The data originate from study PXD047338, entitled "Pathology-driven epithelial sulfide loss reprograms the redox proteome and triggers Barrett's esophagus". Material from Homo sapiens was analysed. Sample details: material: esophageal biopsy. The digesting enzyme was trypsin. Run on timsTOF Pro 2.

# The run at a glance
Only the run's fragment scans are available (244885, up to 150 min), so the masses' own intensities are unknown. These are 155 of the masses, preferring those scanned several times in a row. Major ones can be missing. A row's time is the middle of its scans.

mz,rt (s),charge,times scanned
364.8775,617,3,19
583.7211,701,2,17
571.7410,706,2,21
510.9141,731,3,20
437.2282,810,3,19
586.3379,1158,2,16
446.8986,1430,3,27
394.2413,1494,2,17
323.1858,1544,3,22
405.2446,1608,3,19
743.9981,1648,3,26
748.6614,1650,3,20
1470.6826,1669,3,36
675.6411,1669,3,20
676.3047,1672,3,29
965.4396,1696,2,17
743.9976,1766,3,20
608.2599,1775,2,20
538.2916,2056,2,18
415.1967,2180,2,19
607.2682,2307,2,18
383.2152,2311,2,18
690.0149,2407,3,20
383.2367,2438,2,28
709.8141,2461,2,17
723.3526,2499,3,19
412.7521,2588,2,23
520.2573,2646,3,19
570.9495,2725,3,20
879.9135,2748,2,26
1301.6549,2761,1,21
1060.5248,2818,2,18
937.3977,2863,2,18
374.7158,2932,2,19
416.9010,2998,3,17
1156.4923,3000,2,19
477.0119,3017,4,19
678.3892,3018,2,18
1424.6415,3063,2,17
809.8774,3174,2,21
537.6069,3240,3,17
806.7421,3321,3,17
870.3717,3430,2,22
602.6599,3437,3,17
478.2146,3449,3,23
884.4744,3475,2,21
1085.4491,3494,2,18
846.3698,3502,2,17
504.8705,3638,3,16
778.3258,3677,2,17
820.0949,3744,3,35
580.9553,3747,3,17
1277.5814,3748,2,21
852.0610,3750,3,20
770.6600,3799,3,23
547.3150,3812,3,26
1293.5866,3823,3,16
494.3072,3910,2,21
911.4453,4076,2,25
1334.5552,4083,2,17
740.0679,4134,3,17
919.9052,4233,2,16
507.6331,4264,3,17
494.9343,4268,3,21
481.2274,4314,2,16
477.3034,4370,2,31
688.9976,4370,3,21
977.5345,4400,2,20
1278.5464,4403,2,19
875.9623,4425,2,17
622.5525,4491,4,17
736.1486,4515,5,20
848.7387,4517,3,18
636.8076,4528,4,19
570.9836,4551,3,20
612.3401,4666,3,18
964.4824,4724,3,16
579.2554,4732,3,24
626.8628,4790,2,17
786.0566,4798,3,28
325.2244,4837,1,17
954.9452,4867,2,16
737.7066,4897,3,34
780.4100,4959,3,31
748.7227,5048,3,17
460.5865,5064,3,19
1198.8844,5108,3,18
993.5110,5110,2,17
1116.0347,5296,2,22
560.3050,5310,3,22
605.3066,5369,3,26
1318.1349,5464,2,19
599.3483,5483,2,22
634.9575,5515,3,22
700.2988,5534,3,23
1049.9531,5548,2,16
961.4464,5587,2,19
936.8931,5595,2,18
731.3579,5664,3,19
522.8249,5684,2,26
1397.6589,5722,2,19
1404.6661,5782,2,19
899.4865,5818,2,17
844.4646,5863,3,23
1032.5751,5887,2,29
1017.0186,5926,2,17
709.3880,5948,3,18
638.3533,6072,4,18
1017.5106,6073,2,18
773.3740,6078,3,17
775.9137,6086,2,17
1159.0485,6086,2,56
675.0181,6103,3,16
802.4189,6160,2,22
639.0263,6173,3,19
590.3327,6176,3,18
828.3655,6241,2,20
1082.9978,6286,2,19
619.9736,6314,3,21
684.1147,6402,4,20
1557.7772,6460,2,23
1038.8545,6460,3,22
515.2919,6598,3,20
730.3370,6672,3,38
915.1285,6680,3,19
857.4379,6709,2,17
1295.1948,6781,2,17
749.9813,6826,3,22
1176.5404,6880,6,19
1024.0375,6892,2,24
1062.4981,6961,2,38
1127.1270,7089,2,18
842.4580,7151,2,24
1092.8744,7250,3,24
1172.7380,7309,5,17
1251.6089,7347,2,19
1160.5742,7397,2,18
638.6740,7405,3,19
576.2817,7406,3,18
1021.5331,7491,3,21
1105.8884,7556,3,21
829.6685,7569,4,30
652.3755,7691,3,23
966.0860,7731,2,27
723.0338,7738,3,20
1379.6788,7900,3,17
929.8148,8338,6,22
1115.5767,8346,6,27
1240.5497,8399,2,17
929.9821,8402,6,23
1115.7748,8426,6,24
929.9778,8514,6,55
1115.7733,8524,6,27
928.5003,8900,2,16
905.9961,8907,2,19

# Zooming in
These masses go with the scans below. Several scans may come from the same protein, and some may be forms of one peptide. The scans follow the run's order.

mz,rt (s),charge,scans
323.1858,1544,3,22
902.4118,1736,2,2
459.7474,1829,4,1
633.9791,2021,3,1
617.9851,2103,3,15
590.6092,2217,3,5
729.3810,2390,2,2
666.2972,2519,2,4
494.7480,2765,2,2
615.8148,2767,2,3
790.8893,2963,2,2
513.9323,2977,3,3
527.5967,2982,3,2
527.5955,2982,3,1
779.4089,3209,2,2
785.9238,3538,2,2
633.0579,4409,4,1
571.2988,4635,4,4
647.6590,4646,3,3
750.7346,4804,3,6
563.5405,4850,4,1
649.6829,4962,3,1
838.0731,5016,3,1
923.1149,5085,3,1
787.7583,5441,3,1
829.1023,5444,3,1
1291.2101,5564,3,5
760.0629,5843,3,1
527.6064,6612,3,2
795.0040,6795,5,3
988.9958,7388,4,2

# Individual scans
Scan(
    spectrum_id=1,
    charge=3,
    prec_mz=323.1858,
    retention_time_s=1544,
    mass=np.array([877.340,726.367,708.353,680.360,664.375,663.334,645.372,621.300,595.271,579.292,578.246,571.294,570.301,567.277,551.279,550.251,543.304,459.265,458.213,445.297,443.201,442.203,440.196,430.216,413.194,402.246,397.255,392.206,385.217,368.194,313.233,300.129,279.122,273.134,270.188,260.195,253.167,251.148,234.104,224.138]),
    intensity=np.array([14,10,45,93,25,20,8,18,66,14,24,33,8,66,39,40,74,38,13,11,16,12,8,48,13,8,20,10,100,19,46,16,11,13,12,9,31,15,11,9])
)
Likeliest peptide: IRDWHLK
Confidence in the match: fairly high, 95%
Ions assigned:
253.17  b2-NH3
260.20  y2
270.19  b2
368.19  b3-NH3
385.22  b3
397.26  y3
458.21  internal RDW
543.30  a4
571.29  b4
595.27  internal RDWH
680.36  a5
708.35  b5

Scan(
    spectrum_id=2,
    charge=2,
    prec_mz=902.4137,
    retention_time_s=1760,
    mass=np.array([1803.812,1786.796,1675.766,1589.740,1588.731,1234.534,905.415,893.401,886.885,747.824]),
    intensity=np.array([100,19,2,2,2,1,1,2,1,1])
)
Likeliest peptide: QSP[+15.9949]ASPERDYSPYYK
Confidence in the match: very low, 20%
Other possibilities: QSPASP[+15.9949]ERDYSPYYK (very low, 20%)
Ions assigned, assuming the first:
747.82  b13²⁺
893.40  prec-H2O²⁺
1234.53  b11
1588.73  y13
1589.74  y13 13C
1675.77  y14
1803.81  prec

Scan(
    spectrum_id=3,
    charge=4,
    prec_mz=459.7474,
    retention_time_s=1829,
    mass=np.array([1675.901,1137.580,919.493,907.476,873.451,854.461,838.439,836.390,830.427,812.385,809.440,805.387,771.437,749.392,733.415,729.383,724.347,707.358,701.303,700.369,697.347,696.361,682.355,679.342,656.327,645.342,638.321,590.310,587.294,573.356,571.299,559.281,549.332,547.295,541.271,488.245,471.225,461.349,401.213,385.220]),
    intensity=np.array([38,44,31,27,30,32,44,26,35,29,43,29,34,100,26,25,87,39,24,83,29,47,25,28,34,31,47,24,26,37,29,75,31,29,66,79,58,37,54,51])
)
Likeliest peptide: IRDW[+15.9949]HLKQSPASPER
Confidence in the match: very low, 35%
Ions assigned:
385.22  b3
401.21  y3
471.23  y4-NH3
488.25  y4
541.27  y5-H2O
547.30  b8²⁺
559.28  y5
587.29  b4
638.32  y6-H2O
656.33  y6
724.35  b5

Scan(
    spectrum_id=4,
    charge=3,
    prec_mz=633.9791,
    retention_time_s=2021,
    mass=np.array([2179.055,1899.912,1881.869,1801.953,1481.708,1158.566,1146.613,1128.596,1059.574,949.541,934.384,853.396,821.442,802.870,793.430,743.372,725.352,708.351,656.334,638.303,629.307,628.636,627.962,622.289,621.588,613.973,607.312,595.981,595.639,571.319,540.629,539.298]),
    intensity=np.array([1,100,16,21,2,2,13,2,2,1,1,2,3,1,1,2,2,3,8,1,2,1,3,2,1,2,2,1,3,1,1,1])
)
Likeliest peptide: IRDWHLKQS[+79.9663]PASPER
Confidence in the match: fairly high, 85%
Ions assigned:
539.30  b8²⁺
656.33  y6
708.35  b5
725.35  y7-H3PO4
821.44  b6
934.38  y8-NH3
949.54  b7
1059.57  b8-H2O
1146.61  b9-H3PO4
1481.71  b12-H2O
1899.91  prec

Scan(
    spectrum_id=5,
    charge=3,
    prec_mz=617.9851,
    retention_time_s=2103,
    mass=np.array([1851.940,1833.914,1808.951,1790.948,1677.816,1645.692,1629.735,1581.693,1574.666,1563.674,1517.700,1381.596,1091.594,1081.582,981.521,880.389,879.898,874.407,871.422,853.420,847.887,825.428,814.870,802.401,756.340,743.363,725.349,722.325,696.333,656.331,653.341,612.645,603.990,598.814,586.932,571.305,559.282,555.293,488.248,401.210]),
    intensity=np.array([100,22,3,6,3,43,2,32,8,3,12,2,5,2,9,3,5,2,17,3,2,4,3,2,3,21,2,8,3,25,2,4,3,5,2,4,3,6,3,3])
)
Likeliest peptide: IRDW[+31.9898]HLKQSPASPER
Confidence in the match: medium, 70%
Ions assigned:
401.21  y3
488.25  y4
555.29  b8²⁺
559.28  y5
598.81  b9²⁺
656.33  y6
722.33  b5-H2O
725.35  y7-H2O
743.36  y7
825.43  a6
853.42  b6
871.42  y8
981.52  b7
1677.82  b14
1851.94  prec

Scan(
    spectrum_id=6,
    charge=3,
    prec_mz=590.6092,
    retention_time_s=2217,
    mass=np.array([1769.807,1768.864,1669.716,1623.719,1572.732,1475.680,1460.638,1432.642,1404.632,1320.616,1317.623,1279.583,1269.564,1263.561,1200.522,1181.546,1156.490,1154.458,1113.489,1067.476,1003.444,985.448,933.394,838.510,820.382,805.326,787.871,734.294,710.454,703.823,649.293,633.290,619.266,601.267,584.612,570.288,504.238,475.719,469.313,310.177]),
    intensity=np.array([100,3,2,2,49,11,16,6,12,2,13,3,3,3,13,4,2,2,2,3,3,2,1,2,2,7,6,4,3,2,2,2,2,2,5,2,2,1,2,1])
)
Likeliest peptide: QS[-18.0106]PASPERDYSPYYK
Confidence in the match: fairly high, 85%
Ions assigned:
310.18  y2
475.72  b9²⁺
570.29  y4
584.61  prec-H2O³⁺
649.29  b12²⁺
820.38  y6
933.39  b9-NH3
1113.49  b10
1200.52  b11
1279.58  b12-H2O
1317.62  y10
1404.63  y11
1432.64  a13
1460.64  b13
1475.68  y12
1572.73  y13
1623.72  b14
1769.81  prec

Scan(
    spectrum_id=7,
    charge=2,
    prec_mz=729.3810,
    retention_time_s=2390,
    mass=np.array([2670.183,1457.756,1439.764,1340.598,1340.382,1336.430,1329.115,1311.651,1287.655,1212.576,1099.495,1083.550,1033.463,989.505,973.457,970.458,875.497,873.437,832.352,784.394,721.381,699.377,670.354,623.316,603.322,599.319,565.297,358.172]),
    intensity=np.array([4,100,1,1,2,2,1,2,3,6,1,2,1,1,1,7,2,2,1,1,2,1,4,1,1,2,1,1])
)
Likeliest peptide: RALEEANADLEVK
Confidence in the match: fairly high, 90%
Ions assigned:
599.32  b5
670.35  b6
784.39  b7
970.46  b9
1083.55  b10
1212.58  b11
1311.65  b12
1457.76  prec

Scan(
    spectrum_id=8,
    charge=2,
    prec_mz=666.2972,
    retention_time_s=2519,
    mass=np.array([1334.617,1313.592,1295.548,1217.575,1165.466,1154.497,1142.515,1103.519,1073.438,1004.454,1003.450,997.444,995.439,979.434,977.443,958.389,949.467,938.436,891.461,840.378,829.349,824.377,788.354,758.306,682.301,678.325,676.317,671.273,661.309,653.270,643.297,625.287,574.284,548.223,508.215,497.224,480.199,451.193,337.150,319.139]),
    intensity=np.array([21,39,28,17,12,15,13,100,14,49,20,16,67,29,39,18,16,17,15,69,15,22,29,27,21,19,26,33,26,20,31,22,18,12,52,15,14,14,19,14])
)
Likeliest peptide: LQSSSASYGGGFGGG
Confidence in the match: high, 99%
Ions assigned:
319.14  y4-H2O
337.15  y4
451.19  y6
508.22  y7
574.28  b6
643.30  b7-H2O
661.31  b7
671.27  y8
758.31  y9
824.38  b8
829.35  y10
938.44  b10
977.44  b11-H2O
995.44  b11
1142.52  b12

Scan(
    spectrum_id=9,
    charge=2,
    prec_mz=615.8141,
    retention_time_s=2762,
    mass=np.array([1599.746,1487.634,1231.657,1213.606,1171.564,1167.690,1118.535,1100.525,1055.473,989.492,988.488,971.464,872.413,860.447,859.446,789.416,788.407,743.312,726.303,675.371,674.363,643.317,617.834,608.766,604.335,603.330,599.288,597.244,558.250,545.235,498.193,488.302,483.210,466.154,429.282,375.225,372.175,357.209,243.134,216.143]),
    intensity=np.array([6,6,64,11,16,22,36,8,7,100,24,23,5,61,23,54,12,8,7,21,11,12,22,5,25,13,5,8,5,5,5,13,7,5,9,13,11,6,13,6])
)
Likeliest peptide: LEEANADLEVK
Confidence in the match: high, 99%
Ions assigned:
243.13  b2
357.21  y3-H2O
372.18  b3
375.23  y3
488.30  y4
603.33  y5
674.36  y6
726.30  b7-NH3
743.31  b7
788.41  y7
859.45  y8
971.46  y9-NH3
988.49  y9
1100.53  y10-NH3

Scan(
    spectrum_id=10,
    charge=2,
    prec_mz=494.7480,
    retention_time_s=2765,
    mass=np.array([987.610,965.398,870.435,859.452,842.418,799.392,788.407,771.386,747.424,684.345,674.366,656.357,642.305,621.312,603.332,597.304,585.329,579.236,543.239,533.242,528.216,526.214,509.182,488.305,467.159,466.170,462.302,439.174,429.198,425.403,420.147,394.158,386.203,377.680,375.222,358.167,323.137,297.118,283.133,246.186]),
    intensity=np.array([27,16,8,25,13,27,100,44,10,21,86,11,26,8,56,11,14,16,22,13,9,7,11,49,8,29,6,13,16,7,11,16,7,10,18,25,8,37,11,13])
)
Relative to scan 9, this peptide measures about 242.13 Da lighter. The peaks in common include that scan's y3, y4, y5, y6, y7 and y8.
Likeliest peptide: EANADLEVK
Confidence in the match: high, 99%
Ions assigned:
246.19  y2
297.12  b3-H2O
375.22  y3
386.20  y7-NH3²⁺
429.20  internal ADLE
488.31  y4
585.33  y5-H2O
603.33  y5
656.36  y6-H2O
674.37  y6
771.39  y7-NH3
788.41  y7
842.42  y8-NH3
859.45  y8

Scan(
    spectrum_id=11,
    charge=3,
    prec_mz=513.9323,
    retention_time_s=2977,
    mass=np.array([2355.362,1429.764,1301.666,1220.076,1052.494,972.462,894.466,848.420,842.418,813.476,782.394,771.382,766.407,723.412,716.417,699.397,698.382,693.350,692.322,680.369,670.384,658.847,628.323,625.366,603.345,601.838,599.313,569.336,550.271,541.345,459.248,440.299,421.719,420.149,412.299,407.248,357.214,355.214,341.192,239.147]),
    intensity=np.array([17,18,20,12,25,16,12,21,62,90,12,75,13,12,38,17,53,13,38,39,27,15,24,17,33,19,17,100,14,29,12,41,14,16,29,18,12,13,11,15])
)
Likeliest peptide: VRALEEAN[-17.0265]ADLEVK
Confidence in the match: low, 40%
Ions assigned:
239.15  b2-NH3
357.21  y3-H2O
412.30  a4
421.72  y8²⁺
440.30  b4
541.35  a5
569.34  b5
603.35  y5
670.38  a6
680.37  b6-H2O
698.38  b6
771.38  y7
842.42  y8
848.42  b8-H2O
1052.49  b10

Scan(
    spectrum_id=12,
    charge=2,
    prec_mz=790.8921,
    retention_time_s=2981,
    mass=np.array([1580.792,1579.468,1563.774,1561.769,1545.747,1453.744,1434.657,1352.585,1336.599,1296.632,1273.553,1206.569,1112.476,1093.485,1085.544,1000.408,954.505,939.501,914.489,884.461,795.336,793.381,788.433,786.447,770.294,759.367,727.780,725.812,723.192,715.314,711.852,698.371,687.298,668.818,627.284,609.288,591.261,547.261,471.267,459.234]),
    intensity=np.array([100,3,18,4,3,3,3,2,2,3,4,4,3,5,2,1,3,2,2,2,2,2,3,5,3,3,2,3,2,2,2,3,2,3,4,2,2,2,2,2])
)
Likeliest peptide: VRALEEANADLEVK and an aluminium ion in place of three protons (+23.958 Da), position not fixed by the fragments
Confidence in the match: low, 40%
Ions assigned:
609.29  y5-H2O
627.28  y5
698.37  b6
795.34  y7-NH3
954.51  b9
1093.49  b10
1206.57  b11
1434.66  b13

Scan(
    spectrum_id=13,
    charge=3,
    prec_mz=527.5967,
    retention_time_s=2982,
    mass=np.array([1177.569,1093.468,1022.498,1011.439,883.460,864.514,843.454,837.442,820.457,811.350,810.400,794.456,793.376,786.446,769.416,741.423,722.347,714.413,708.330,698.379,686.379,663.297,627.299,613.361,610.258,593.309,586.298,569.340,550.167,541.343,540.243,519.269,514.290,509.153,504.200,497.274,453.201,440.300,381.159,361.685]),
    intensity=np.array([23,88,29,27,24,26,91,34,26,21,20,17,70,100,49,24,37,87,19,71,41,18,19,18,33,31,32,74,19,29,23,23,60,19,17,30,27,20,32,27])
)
Likeliest peptide: VRALEEANADLEVK, carrying an aluminium ion in place of three protons (+23.958 Da) at an undetermined site
Confidence in the match: fairly high, 90%
Ions assigned:
440.30  b4
541.34  a5
569.34  b5
610.26  y5-NH3
627.30  y5
698.38  b6
741.42  a7
769.42  b7
883.46  b8
1093.47  b10

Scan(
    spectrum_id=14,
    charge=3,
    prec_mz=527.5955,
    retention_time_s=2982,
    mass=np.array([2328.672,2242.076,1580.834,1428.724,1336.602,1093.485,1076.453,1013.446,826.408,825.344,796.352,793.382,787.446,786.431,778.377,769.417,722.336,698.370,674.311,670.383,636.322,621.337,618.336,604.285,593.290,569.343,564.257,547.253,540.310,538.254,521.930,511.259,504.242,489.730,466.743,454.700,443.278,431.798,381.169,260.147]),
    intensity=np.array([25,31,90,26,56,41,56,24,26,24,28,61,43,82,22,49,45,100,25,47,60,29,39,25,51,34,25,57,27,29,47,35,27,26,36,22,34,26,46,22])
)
Likeliest peptide: VRALEEANADLEVK with an aluminium ion in place of three protons (+23.958 Da) (unlocalised)
Confidence in the match: low, 40%
Ions assigned:
489.73  b9²⁺
521.93  prec-NH3³⁺
547.25  b10²⁺
593.29  b5
722.34  b6
793.38  b7
1076.45  b10-NH3
1093.49  b10

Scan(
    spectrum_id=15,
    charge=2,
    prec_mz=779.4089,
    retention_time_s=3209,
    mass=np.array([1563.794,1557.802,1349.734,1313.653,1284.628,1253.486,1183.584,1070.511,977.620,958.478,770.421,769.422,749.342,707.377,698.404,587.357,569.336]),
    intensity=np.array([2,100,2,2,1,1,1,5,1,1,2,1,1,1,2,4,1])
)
Compared with scan 13, the neutral mass is about 22.97 Da lighter. Shared peaks include scan 13's b5 and b7. Moved by the same mass: that scan's b10 to 1070.51.
Likeliest peptide: VRALEEAN[+0.9840]ADLEVK
Confidence in the match: medium, 75%
Ions assigned:
569.34  b5
769.42  b7
1070.51  b10
1183.58  b11
1284.63  y12-H2O
1557.80  prec

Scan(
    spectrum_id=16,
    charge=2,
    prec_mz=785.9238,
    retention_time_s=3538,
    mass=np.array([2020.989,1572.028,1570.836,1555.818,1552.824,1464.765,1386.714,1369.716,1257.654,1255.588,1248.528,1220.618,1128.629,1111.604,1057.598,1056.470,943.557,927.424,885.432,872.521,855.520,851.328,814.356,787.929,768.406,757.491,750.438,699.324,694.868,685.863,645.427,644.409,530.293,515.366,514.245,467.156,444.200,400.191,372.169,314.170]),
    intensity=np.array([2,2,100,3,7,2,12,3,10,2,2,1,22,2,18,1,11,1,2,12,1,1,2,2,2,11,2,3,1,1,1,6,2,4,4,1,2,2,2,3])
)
Likeliest peptide: ALEEANADLEVKIR
Confidence in the match: high, 99%
Ions assigned:
314.17  b3
514.25  b5
515.37  y4
644.41  y5
699.32  b7
757.49  y6
814.36  b8
872.52  y7
927.42  b9
943.56  y8
1056.47  b10
1057.60  y9
1111.60  y10-NH3
1128.63  y10
1369.72  y12-NH3
1386.71  y12
1570.84  prec

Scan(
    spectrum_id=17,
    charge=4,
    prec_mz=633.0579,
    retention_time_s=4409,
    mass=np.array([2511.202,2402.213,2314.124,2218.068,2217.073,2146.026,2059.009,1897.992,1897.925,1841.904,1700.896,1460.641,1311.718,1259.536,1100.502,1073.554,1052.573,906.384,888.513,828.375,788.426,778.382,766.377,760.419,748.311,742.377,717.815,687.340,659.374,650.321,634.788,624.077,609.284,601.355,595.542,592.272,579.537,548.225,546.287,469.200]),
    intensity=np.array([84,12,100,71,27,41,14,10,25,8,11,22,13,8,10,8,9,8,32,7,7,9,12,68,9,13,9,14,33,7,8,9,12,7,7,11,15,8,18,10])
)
Likeliest peptide: QSPASPERDYSPYYKTIEELR
Confidence in the match: fairly high, 90%
Ions assigned:
546.29  y4
659.37  y5
760.42  y6
888.51  y7
1460.64  b13-H2O
2059.01  y16
2146.03  y17
2217.07  y18
2314.12  y19

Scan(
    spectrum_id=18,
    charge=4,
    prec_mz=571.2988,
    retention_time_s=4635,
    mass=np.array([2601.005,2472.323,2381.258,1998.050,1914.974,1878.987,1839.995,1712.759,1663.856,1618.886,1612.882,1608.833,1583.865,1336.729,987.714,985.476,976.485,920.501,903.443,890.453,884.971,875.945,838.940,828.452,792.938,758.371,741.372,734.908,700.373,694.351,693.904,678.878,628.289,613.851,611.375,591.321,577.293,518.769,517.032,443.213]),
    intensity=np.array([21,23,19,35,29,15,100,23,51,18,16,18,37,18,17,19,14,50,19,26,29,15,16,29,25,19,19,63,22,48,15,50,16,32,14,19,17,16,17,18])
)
Likeliest peptide: ALEEANADLEVKIRDW[+31.9898]HLK
Confidence in the match: very low, 35%
Ions assigned:
443.21  b4
613.85  y9²⁺
628.29  b6
734.91  y11²⁺
884.97  y14²⁺
920.50  y15²⁺
976.49  y16-NH3²⁺
1583.87  y12
1840.00  y15

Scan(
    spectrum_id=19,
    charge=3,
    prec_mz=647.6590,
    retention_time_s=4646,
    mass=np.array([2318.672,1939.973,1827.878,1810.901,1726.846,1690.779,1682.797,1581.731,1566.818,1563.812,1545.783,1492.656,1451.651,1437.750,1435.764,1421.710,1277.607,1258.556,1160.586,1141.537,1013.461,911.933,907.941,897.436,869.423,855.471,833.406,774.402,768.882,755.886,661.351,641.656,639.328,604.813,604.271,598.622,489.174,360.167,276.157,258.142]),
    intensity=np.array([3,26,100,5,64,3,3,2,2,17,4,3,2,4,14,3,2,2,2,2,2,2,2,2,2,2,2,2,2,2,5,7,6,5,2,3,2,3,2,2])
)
Likeliest peptide: ITM[+31.9898]QNLNDRLASYLEK
Confidence in the match: fairly high, 85%
Ions assigned:
258.14  y2-H2O
276.16  y2
604.81  y10²⁺
639.33  y5
641.66  prec-H2O³⁺
661.35  y11²⁺
833.41  b14²⁺
1435.76  y12
1545.78  y13-H2O
1563.81  y13
1726.85  y14
1827.88  y15

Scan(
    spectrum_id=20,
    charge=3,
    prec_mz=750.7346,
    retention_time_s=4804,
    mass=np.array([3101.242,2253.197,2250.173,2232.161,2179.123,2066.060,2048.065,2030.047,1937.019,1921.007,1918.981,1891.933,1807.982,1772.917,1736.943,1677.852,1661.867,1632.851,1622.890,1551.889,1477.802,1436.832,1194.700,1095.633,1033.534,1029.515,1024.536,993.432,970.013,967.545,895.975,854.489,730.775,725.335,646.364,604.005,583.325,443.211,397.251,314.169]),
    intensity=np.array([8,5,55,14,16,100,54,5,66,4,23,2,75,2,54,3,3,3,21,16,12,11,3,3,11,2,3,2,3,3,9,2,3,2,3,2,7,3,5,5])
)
Relative to scan 16, the neutral mass is about 679.35 Da heavier. The peaks in common include that scan's b3. Shifted by that mass: scan 16's y4 to 1194.70 (y9 here), y6 to 1436.83 (y11 here), y8 to 1622.89 (y13 here), y9 to 1736.94 (y14 here), y10 to 1807.98 (y15 here).
Likeliest peptide: ALEEANADLEVKIRDWHLK
Confidence in the match: high, 99%
Ions assigned:
314.17  b3
397.25  y3
443.21  b4
583.33  y4
895.98  y15-NH3²⁺
967.55  y7
1024.54  y17-H2O²⁺
1033.53  y17²⁺
1095.63  y8
1194.70  y9
1436.83  y11
1622.89  y13
1736.94  y14
1807.98  y15
1918.98  y16-H2O
1937.02  y16
2048.07  y17-H2O
2066.06  y17
2179.12  y18
2250.17  prec

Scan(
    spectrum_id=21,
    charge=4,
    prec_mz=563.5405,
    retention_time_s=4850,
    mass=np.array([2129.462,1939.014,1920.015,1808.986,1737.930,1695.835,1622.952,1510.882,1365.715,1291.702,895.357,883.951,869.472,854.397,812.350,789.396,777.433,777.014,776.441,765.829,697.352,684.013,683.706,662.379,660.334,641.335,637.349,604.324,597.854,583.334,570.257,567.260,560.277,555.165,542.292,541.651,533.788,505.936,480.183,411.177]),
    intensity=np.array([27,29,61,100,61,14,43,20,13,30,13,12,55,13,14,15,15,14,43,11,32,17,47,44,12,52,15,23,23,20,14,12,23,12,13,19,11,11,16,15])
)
Likeliest peptide: ALEEAN[+0.9840]ADLEVKIRDWHLK
Confidence in the match: medium, 75%
Ions assigned:
583.33  y4
597.85  y9²⁺
662.38  y10²⁺
776.44  y12²⁺
869.47  y14²⁺
1737.93  y14
1808.99  y15
1920.02  y16-H2O

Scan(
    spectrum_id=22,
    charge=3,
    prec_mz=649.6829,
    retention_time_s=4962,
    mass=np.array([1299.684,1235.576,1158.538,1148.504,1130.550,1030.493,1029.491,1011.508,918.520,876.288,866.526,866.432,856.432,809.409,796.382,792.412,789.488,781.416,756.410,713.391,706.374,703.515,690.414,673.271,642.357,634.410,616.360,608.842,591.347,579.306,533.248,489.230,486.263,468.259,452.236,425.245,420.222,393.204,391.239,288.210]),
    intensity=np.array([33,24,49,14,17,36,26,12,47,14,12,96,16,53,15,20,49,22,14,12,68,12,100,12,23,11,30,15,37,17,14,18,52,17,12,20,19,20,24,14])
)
Likeliest peptide: ERVTPPEGYEVVTVFPK
Confidence in the match: high, 99%
Ions assigned:
468.26  b4-H2O
486.26  b4
591.35  y5
690.41  y6
781.42  a7
789.49  y7
809.41  b7
866.43  b8
918.52  y8
1029.49  b9
1158.54  b10

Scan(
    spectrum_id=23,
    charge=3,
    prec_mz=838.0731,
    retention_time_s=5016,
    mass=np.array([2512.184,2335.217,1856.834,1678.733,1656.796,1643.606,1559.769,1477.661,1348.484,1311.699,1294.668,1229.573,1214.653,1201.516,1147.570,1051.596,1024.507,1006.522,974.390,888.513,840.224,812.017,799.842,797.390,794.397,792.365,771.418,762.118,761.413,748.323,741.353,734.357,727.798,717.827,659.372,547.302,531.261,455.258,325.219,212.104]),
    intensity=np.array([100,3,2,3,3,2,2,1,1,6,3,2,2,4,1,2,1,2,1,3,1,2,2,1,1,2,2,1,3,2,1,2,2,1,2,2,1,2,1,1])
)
Likeliest peptide: [-17.0265]-QSPASPERDYSPYYKTIEELR
Confidence in the match: fairly high, 90%
Ions assigned:
659.37  y5
888.51  y7
1051.60  y8
1201.52  b11
1214.65  y9
1294.67  y10-NH3
1311.70  y10

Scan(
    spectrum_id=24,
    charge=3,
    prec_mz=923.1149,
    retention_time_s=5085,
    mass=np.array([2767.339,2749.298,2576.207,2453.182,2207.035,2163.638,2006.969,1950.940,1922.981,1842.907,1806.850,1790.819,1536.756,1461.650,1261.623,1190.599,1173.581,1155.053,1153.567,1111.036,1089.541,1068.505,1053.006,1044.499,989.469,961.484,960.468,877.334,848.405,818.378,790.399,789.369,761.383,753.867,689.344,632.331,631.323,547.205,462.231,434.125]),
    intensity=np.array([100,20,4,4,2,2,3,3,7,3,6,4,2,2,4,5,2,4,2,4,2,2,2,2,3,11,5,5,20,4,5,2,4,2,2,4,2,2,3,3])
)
Likeliest peptide: VSGAQEM[+15.9949]VSSAKDTVATQLSEAVDATR
Confidence in the match: fairly high, 90%
Ions assigned:
462.23  y4
631.32  y12²⁺
632.33  y6
753.87  b15²⁺
761.38  y7
789.37  b16²⁺
818.38  b8
848.41  y8
960.47  b19²⁺
961.48  y9
1068.51  b21²⁺
1089.54  y10
1153.57  b23²⁺
1173.58  y11-NH3
1190.60  y11
1261.62  y12
1806.85  b18
2006.97  b20
2207.04  b22
2453.18  y23
2576.21  b26-NH3
2767.34  prec

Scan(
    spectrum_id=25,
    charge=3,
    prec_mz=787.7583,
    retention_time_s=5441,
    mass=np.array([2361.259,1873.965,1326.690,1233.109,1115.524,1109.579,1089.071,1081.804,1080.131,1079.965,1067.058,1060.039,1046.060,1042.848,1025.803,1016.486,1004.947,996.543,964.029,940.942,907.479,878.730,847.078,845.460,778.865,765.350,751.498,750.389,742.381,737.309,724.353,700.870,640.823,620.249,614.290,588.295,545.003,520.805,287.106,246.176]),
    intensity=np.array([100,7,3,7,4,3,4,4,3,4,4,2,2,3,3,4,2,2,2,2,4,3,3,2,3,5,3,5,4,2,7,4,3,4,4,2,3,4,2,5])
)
Likeliest peptide: LASYLEKVRALEEANADLEVK
Confidence in the match: low, 60%
Ions assigned:
907.48  y16²⁺
964.03  y17²⁺
1089.07  y19²⁺
1873.97  b17
2361.26  prec

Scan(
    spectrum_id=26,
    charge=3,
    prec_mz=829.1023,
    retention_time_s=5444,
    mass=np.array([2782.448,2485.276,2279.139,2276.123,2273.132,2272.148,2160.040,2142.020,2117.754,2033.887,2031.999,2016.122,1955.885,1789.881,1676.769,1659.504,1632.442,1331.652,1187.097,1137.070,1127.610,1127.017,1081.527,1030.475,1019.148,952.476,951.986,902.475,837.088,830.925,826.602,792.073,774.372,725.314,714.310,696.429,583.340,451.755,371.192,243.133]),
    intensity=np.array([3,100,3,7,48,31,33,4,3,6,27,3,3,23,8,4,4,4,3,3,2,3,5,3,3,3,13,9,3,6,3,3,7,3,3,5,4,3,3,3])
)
Likeliest peptide: LVLQEILESEEKGDPNKPSGFR
Confidence in the match: fairly high, 90%
Ions assigned:
243.13  internal EI
371.19  internal LQE
583.34  b5
696.43  b6
774.37  y14²⁺
902.48  y8
951.99  y17²⁺
1137.07  y20²⁺
1331.65  y12
1676.77  y15
1789.88  y16
2032.00  y18
2142.02  y19-H2O
2160.04  y19
2273.13  y20
2485.28  prec

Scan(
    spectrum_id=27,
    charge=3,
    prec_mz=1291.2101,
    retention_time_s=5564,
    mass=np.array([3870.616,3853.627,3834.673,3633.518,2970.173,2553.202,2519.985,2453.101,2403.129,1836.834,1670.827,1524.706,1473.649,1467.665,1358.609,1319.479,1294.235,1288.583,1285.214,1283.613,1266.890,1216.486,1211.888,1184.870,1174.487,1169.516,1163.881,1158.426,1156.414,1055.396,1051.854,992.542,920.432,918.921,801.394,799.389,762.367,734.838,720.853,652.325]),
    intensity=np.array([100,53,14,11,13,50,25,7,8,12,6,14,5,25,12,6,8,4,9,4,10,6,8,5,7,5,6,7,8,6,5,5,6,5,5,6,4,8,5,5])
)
Likeliest peptide: GFGSFRFPSGNQGGAGPSQGSGGGTGGSVYTEDNDDDLYG
Confidence in the match: fairly high, 90%
Ions assigned:
652.33  b6
799.39  b7
918.92  b19²⁺
1055.40  y9
1156.41  y10
1285.21  prec-H2O³⁺
1319.48  y11
1358.61  b30²⁺
1467.67  b15
1473.65  b32²⁺
1524.71  b16
1836.83  b19
3633.52  b38

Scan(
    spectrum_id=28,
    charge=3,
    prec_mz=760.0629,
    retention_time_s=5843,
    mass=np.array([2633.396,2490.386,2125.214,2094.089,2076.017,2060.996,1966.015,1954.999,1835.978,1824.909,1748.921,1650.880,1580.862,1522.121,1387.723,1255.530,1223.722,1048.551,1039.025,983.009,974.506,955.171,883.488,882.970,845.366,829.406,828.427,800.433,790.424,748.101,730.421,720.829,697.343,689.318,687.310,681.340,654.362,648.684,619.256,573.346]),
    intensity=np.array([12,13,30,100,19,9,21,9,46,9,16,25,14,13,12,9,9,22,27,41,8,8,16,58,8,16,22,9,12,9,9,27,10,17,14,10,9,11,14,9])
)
Likeliest peptide: ALEEANADLEVK[+27.9949]IRDWHLK
Confidence in the match: very low, 25%
Other possibilities: ALEEANADLEVKIRDWHLK[+27.9949] (very low, 5%)
Ions assigned, assuming the first:
681.34  y5-NH3
790.42  y12²⁺
882.97  y14²⁺
974.51  y16-NH3²⁺
983.01  y16²⁺
1039.03  y17-NH3²⁺
1650.88  y13
1835.98  y15
2076.02  y17-H2O
2094.09  y17

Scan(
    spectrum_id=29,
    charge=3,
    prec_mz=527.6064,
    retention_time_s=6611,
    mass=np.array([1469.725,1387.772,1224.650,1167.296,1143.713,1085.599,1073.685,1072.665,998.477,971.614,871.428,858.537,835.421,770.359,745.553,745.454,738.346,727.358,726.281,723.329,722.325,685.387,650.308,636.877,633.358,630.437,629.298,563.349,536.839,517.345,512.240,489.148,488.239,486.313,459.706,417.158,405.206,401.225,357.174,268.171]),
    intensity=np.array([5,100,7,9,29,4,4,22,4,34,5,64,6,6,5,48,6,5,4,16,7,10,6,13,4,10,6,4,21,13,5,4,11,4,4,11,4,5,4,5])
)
Likeliest peptide: LDQLIYIPLPDEK, carrying an aluminium ion in place of three protons (+23.958 Da) at an undetermined site
Confidence in the match: very low, 35%
Ions assigned:
357.17  b3
722.33  y6
835.42  y7
998.48  y8
1224.65  y10

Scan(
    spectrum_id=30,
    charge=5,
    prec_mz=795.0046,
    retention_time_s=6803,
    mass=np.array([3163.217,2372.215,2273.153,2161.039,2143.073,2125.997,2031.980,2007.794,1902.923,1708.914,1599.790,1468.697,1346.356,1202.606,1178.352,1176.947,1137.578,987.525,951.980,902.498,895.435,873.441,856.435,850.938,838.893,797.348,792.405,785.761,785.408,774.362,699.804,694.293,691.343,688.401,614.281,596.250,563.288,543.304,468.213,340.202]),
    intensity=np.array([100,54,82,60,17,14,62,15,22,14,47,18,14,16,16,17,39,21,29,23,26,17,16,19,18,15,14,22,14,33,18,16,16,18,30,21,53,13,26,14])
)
Compared with scan 26, this peptide measures about 1485.70 Da heavier. The peaks in common include that scan's y14²⁺, y17²⁺, y18 and y20.
Likeliest peptide: QELNEPPKQSTSFLVLQEILESEEKGDPNKPSGFR
Confidence in the match: fairly high, 90%
Ions assigned:
468.21  b4-NH3
563.29  y5
614.28  b5
694.29  b6-NH3
774.36  y14²⁺
838.89  y15²⁺
895.44  y16²⁺
902.50  y8
951.98  y17²⁺
1202.61  y11
1468.70  b13-H2O
1599.79  b14
1902.92  y17
2031.98  y18
2143.07  y19-NH3
2273.15  y20
2372.22  y21

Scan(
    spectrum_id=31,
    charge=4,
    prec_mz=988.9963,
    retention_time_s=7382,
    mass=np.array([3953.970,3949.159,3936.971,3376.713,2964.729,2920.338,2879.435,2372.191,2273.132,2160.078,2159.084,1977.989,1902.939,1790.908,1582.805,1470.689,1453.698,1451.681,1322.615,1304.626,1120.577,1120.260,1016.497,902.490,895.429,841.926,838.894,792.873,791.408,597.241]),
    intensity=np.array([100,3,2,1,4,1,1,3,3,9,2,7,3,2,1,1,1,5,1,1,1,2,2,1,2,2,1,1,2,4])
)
Likeliest peptide: QELNEPPKQST[-18.0106]SFLVLQEILESEEKGDPNKPSGFR
Confidence in the match: very low, 10%
Other possibilities: QELNEPPKQS[-18.0106]TSFLVLQEILESEEKGDPNKPSGFR (very low, 10%); QELNEPPKQSTS[-18.0106]FLVLQEILESEEKGDPNKPSGFR (very low, 10%)
Ions assigned, assuming the first:
597.24  b5-NH3
791.41  b14²⁺
838.89  y15²⁺
895.43  y16²⁺
902.49  y8
1016.50  y18²⁺
1304.63  b12-NH3
1451.68  b13-NH3
1902.94  y17
2160.08  y19
2273.13  y20
2372.19  y21
2879.44  b25

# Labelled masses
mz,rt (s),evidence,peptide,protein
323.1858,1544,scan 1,IRDWHLK,"KRT13 (or a close relative), a contaminant"
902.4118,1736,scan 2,QSP[+15.9949]ASPERDYSPYYK (only a guess),"KRT13 (or a close relative), a contaminant, if the peptide is right"
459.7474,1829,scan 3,IRDW[+15.9949]HLKQSPASPER (only a guess),"KRT13 (or a close relative), a contaminant, if the peptide is right"
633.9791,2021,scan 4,IRDWHLKQS[+79.9663]PASPER,"KRT13 (or a close relative), a contaminant"
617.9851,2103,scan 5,IRDW[+31.9898]HLKQSPASPER (uncertain),"KRT13 (or a close relative), a contaminant, if the peptide is right"
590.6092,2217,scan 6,QS[-18.0106]PASPERDYSPYYK,"KRT13 (or a close relative), a contaminant"
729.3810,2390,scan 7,RALEEANADLEVK,"KRT13 (or a close relative), a contaminant"
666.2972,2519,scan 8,LQSSSASYGGGFGGG,"KRT13 (or a close relative), a contaminant"
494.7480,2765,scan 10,EANADLEVK,"KRT13 (or a close relative), a contaminant"
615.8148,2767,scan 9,LEEANADLEVK,"KRT13 (or a close relative), a contaminant"
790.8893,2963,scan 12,"VRALEEANADLEVK, carrying an aluminium ion in place of three protons (+23.958 Da) at an undetermined site (only a guess)","KRT13 (or a close relative), a contaminant, if the peptide is right"
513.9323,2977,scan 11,VRALEEAN[-17.0265]ADLEVK (only a guess),"KRT13 (or a close relative), a contaminant, if the peptide is right"
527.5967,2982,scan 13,"VRALEEANADLEVK, carrying an aluminium ion in place of three protons (+23.958 Da) at an undetermined site","KRT13 (or a close relative), a contaminant"
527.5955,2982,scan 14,VRALEEANADLEVK with an aluminium ion in place of three protons (+23.958 Da); the site is not settled (only a guess),"KRT13 (or a close relative), a contaminant, if the peptide is right"
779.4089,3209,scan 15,VRALEEAN[+0.9840]ADLEVK (uncertain),"KRT13 (or a close relative), a contaminant, if the peptide is right"
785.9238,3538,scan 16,ALEEANADLEVKIR,"KRT13 (or a close relative), a contaminant"
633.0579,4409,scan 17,QSPASPERDYSPYYKTIEELR,"KRT13 (or a close relative), a contaminant"
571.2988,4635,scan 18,ALEEANADLEVKIRDW[+31.9898]HLK (only a guess),"KRT13 (or a close relative), a contaminant, if the peptide is right"
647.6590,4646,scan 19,ITM[+31.9898]QNLNDRLASYLEK,"KRT13 (or a close relative), a contaminant"
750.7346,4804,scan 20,ALEEANADLEVKIRDWHLK,"KRT13 (or a close relative), a contaminant"
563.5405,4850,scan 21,ALEEAN[+0.9840]ADLEVKIRDWHLK (uncertain),"KRT13 (or a close relative), a contaminant, if the peptide is right"
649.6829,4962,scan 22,ERVTPPEGYEVVTVFPK,PDLIM1
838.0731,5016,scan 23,[-17.0265]-QSPASPERDYSPYYKTIEELR,"KRT13 (or a close relative), a contaminant"
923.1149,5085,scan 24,VSGAQEM[+15.9949]VSSAKDTVATQLSEAVDATR,PLIN3
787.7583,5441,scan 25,LASYLEKVRALEEANADLEVK (uncertain),"KRT13 (or a close relative), a contaminant, if the peptide is right"
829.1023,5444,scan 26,LVLQEILESEEKGDPNKPSGFR,PDLIM1
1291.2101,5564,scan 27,GFGSFRFPSGNQGGAGPSQGSGGGTGGSVYTEDNDDDLYG,VCP
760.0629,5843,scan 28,ALEEANADLEVK[+27.9949]IRDWHLK (only a guess),"KRT13 (or a close relative), a contaminant, if the peptide is right"
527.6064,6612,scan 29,LDQLIYIPLPDEK with an aluminium ion in place of three protons (+23.958 Da) (unlocalised) (only a guess),"VCP, if the peptide is right"
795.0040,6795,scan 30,QELNEPPKQSTSFLVLQEILESEEKGDPNKPSGFR,PDLIM1
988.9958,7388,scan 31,QELNEPPKQST[-18.0106]SFLVLQEILESEEKGDPNKPSGFR (only a guess),"PDLIM1, if the peptide is right"

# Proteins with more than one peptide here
- Scans 1, 4, 6, 7, 8, 9, 10, 13, 16, 17, 19, 20 and 23: 12 peptides of Keratin, type I cytoskeletal 13 (KRT13, P13646), a common contaminant. These scans cover residues 5-19 and 106-163 of its 458 residues. 5 of the peptides could also come from a close relative. Scans 2, 3, 5, 11, 12, 14, 15, 18, 21, 25 and 28 may belong here too.
- Scans 22, 26 and 30: 3 peptides of PDZ and LIM domain protein 1 (PDLIM1, O00151). These scans cover residues 204-238 and 313-329 of its 329 residues. Scan 31 may belong here too.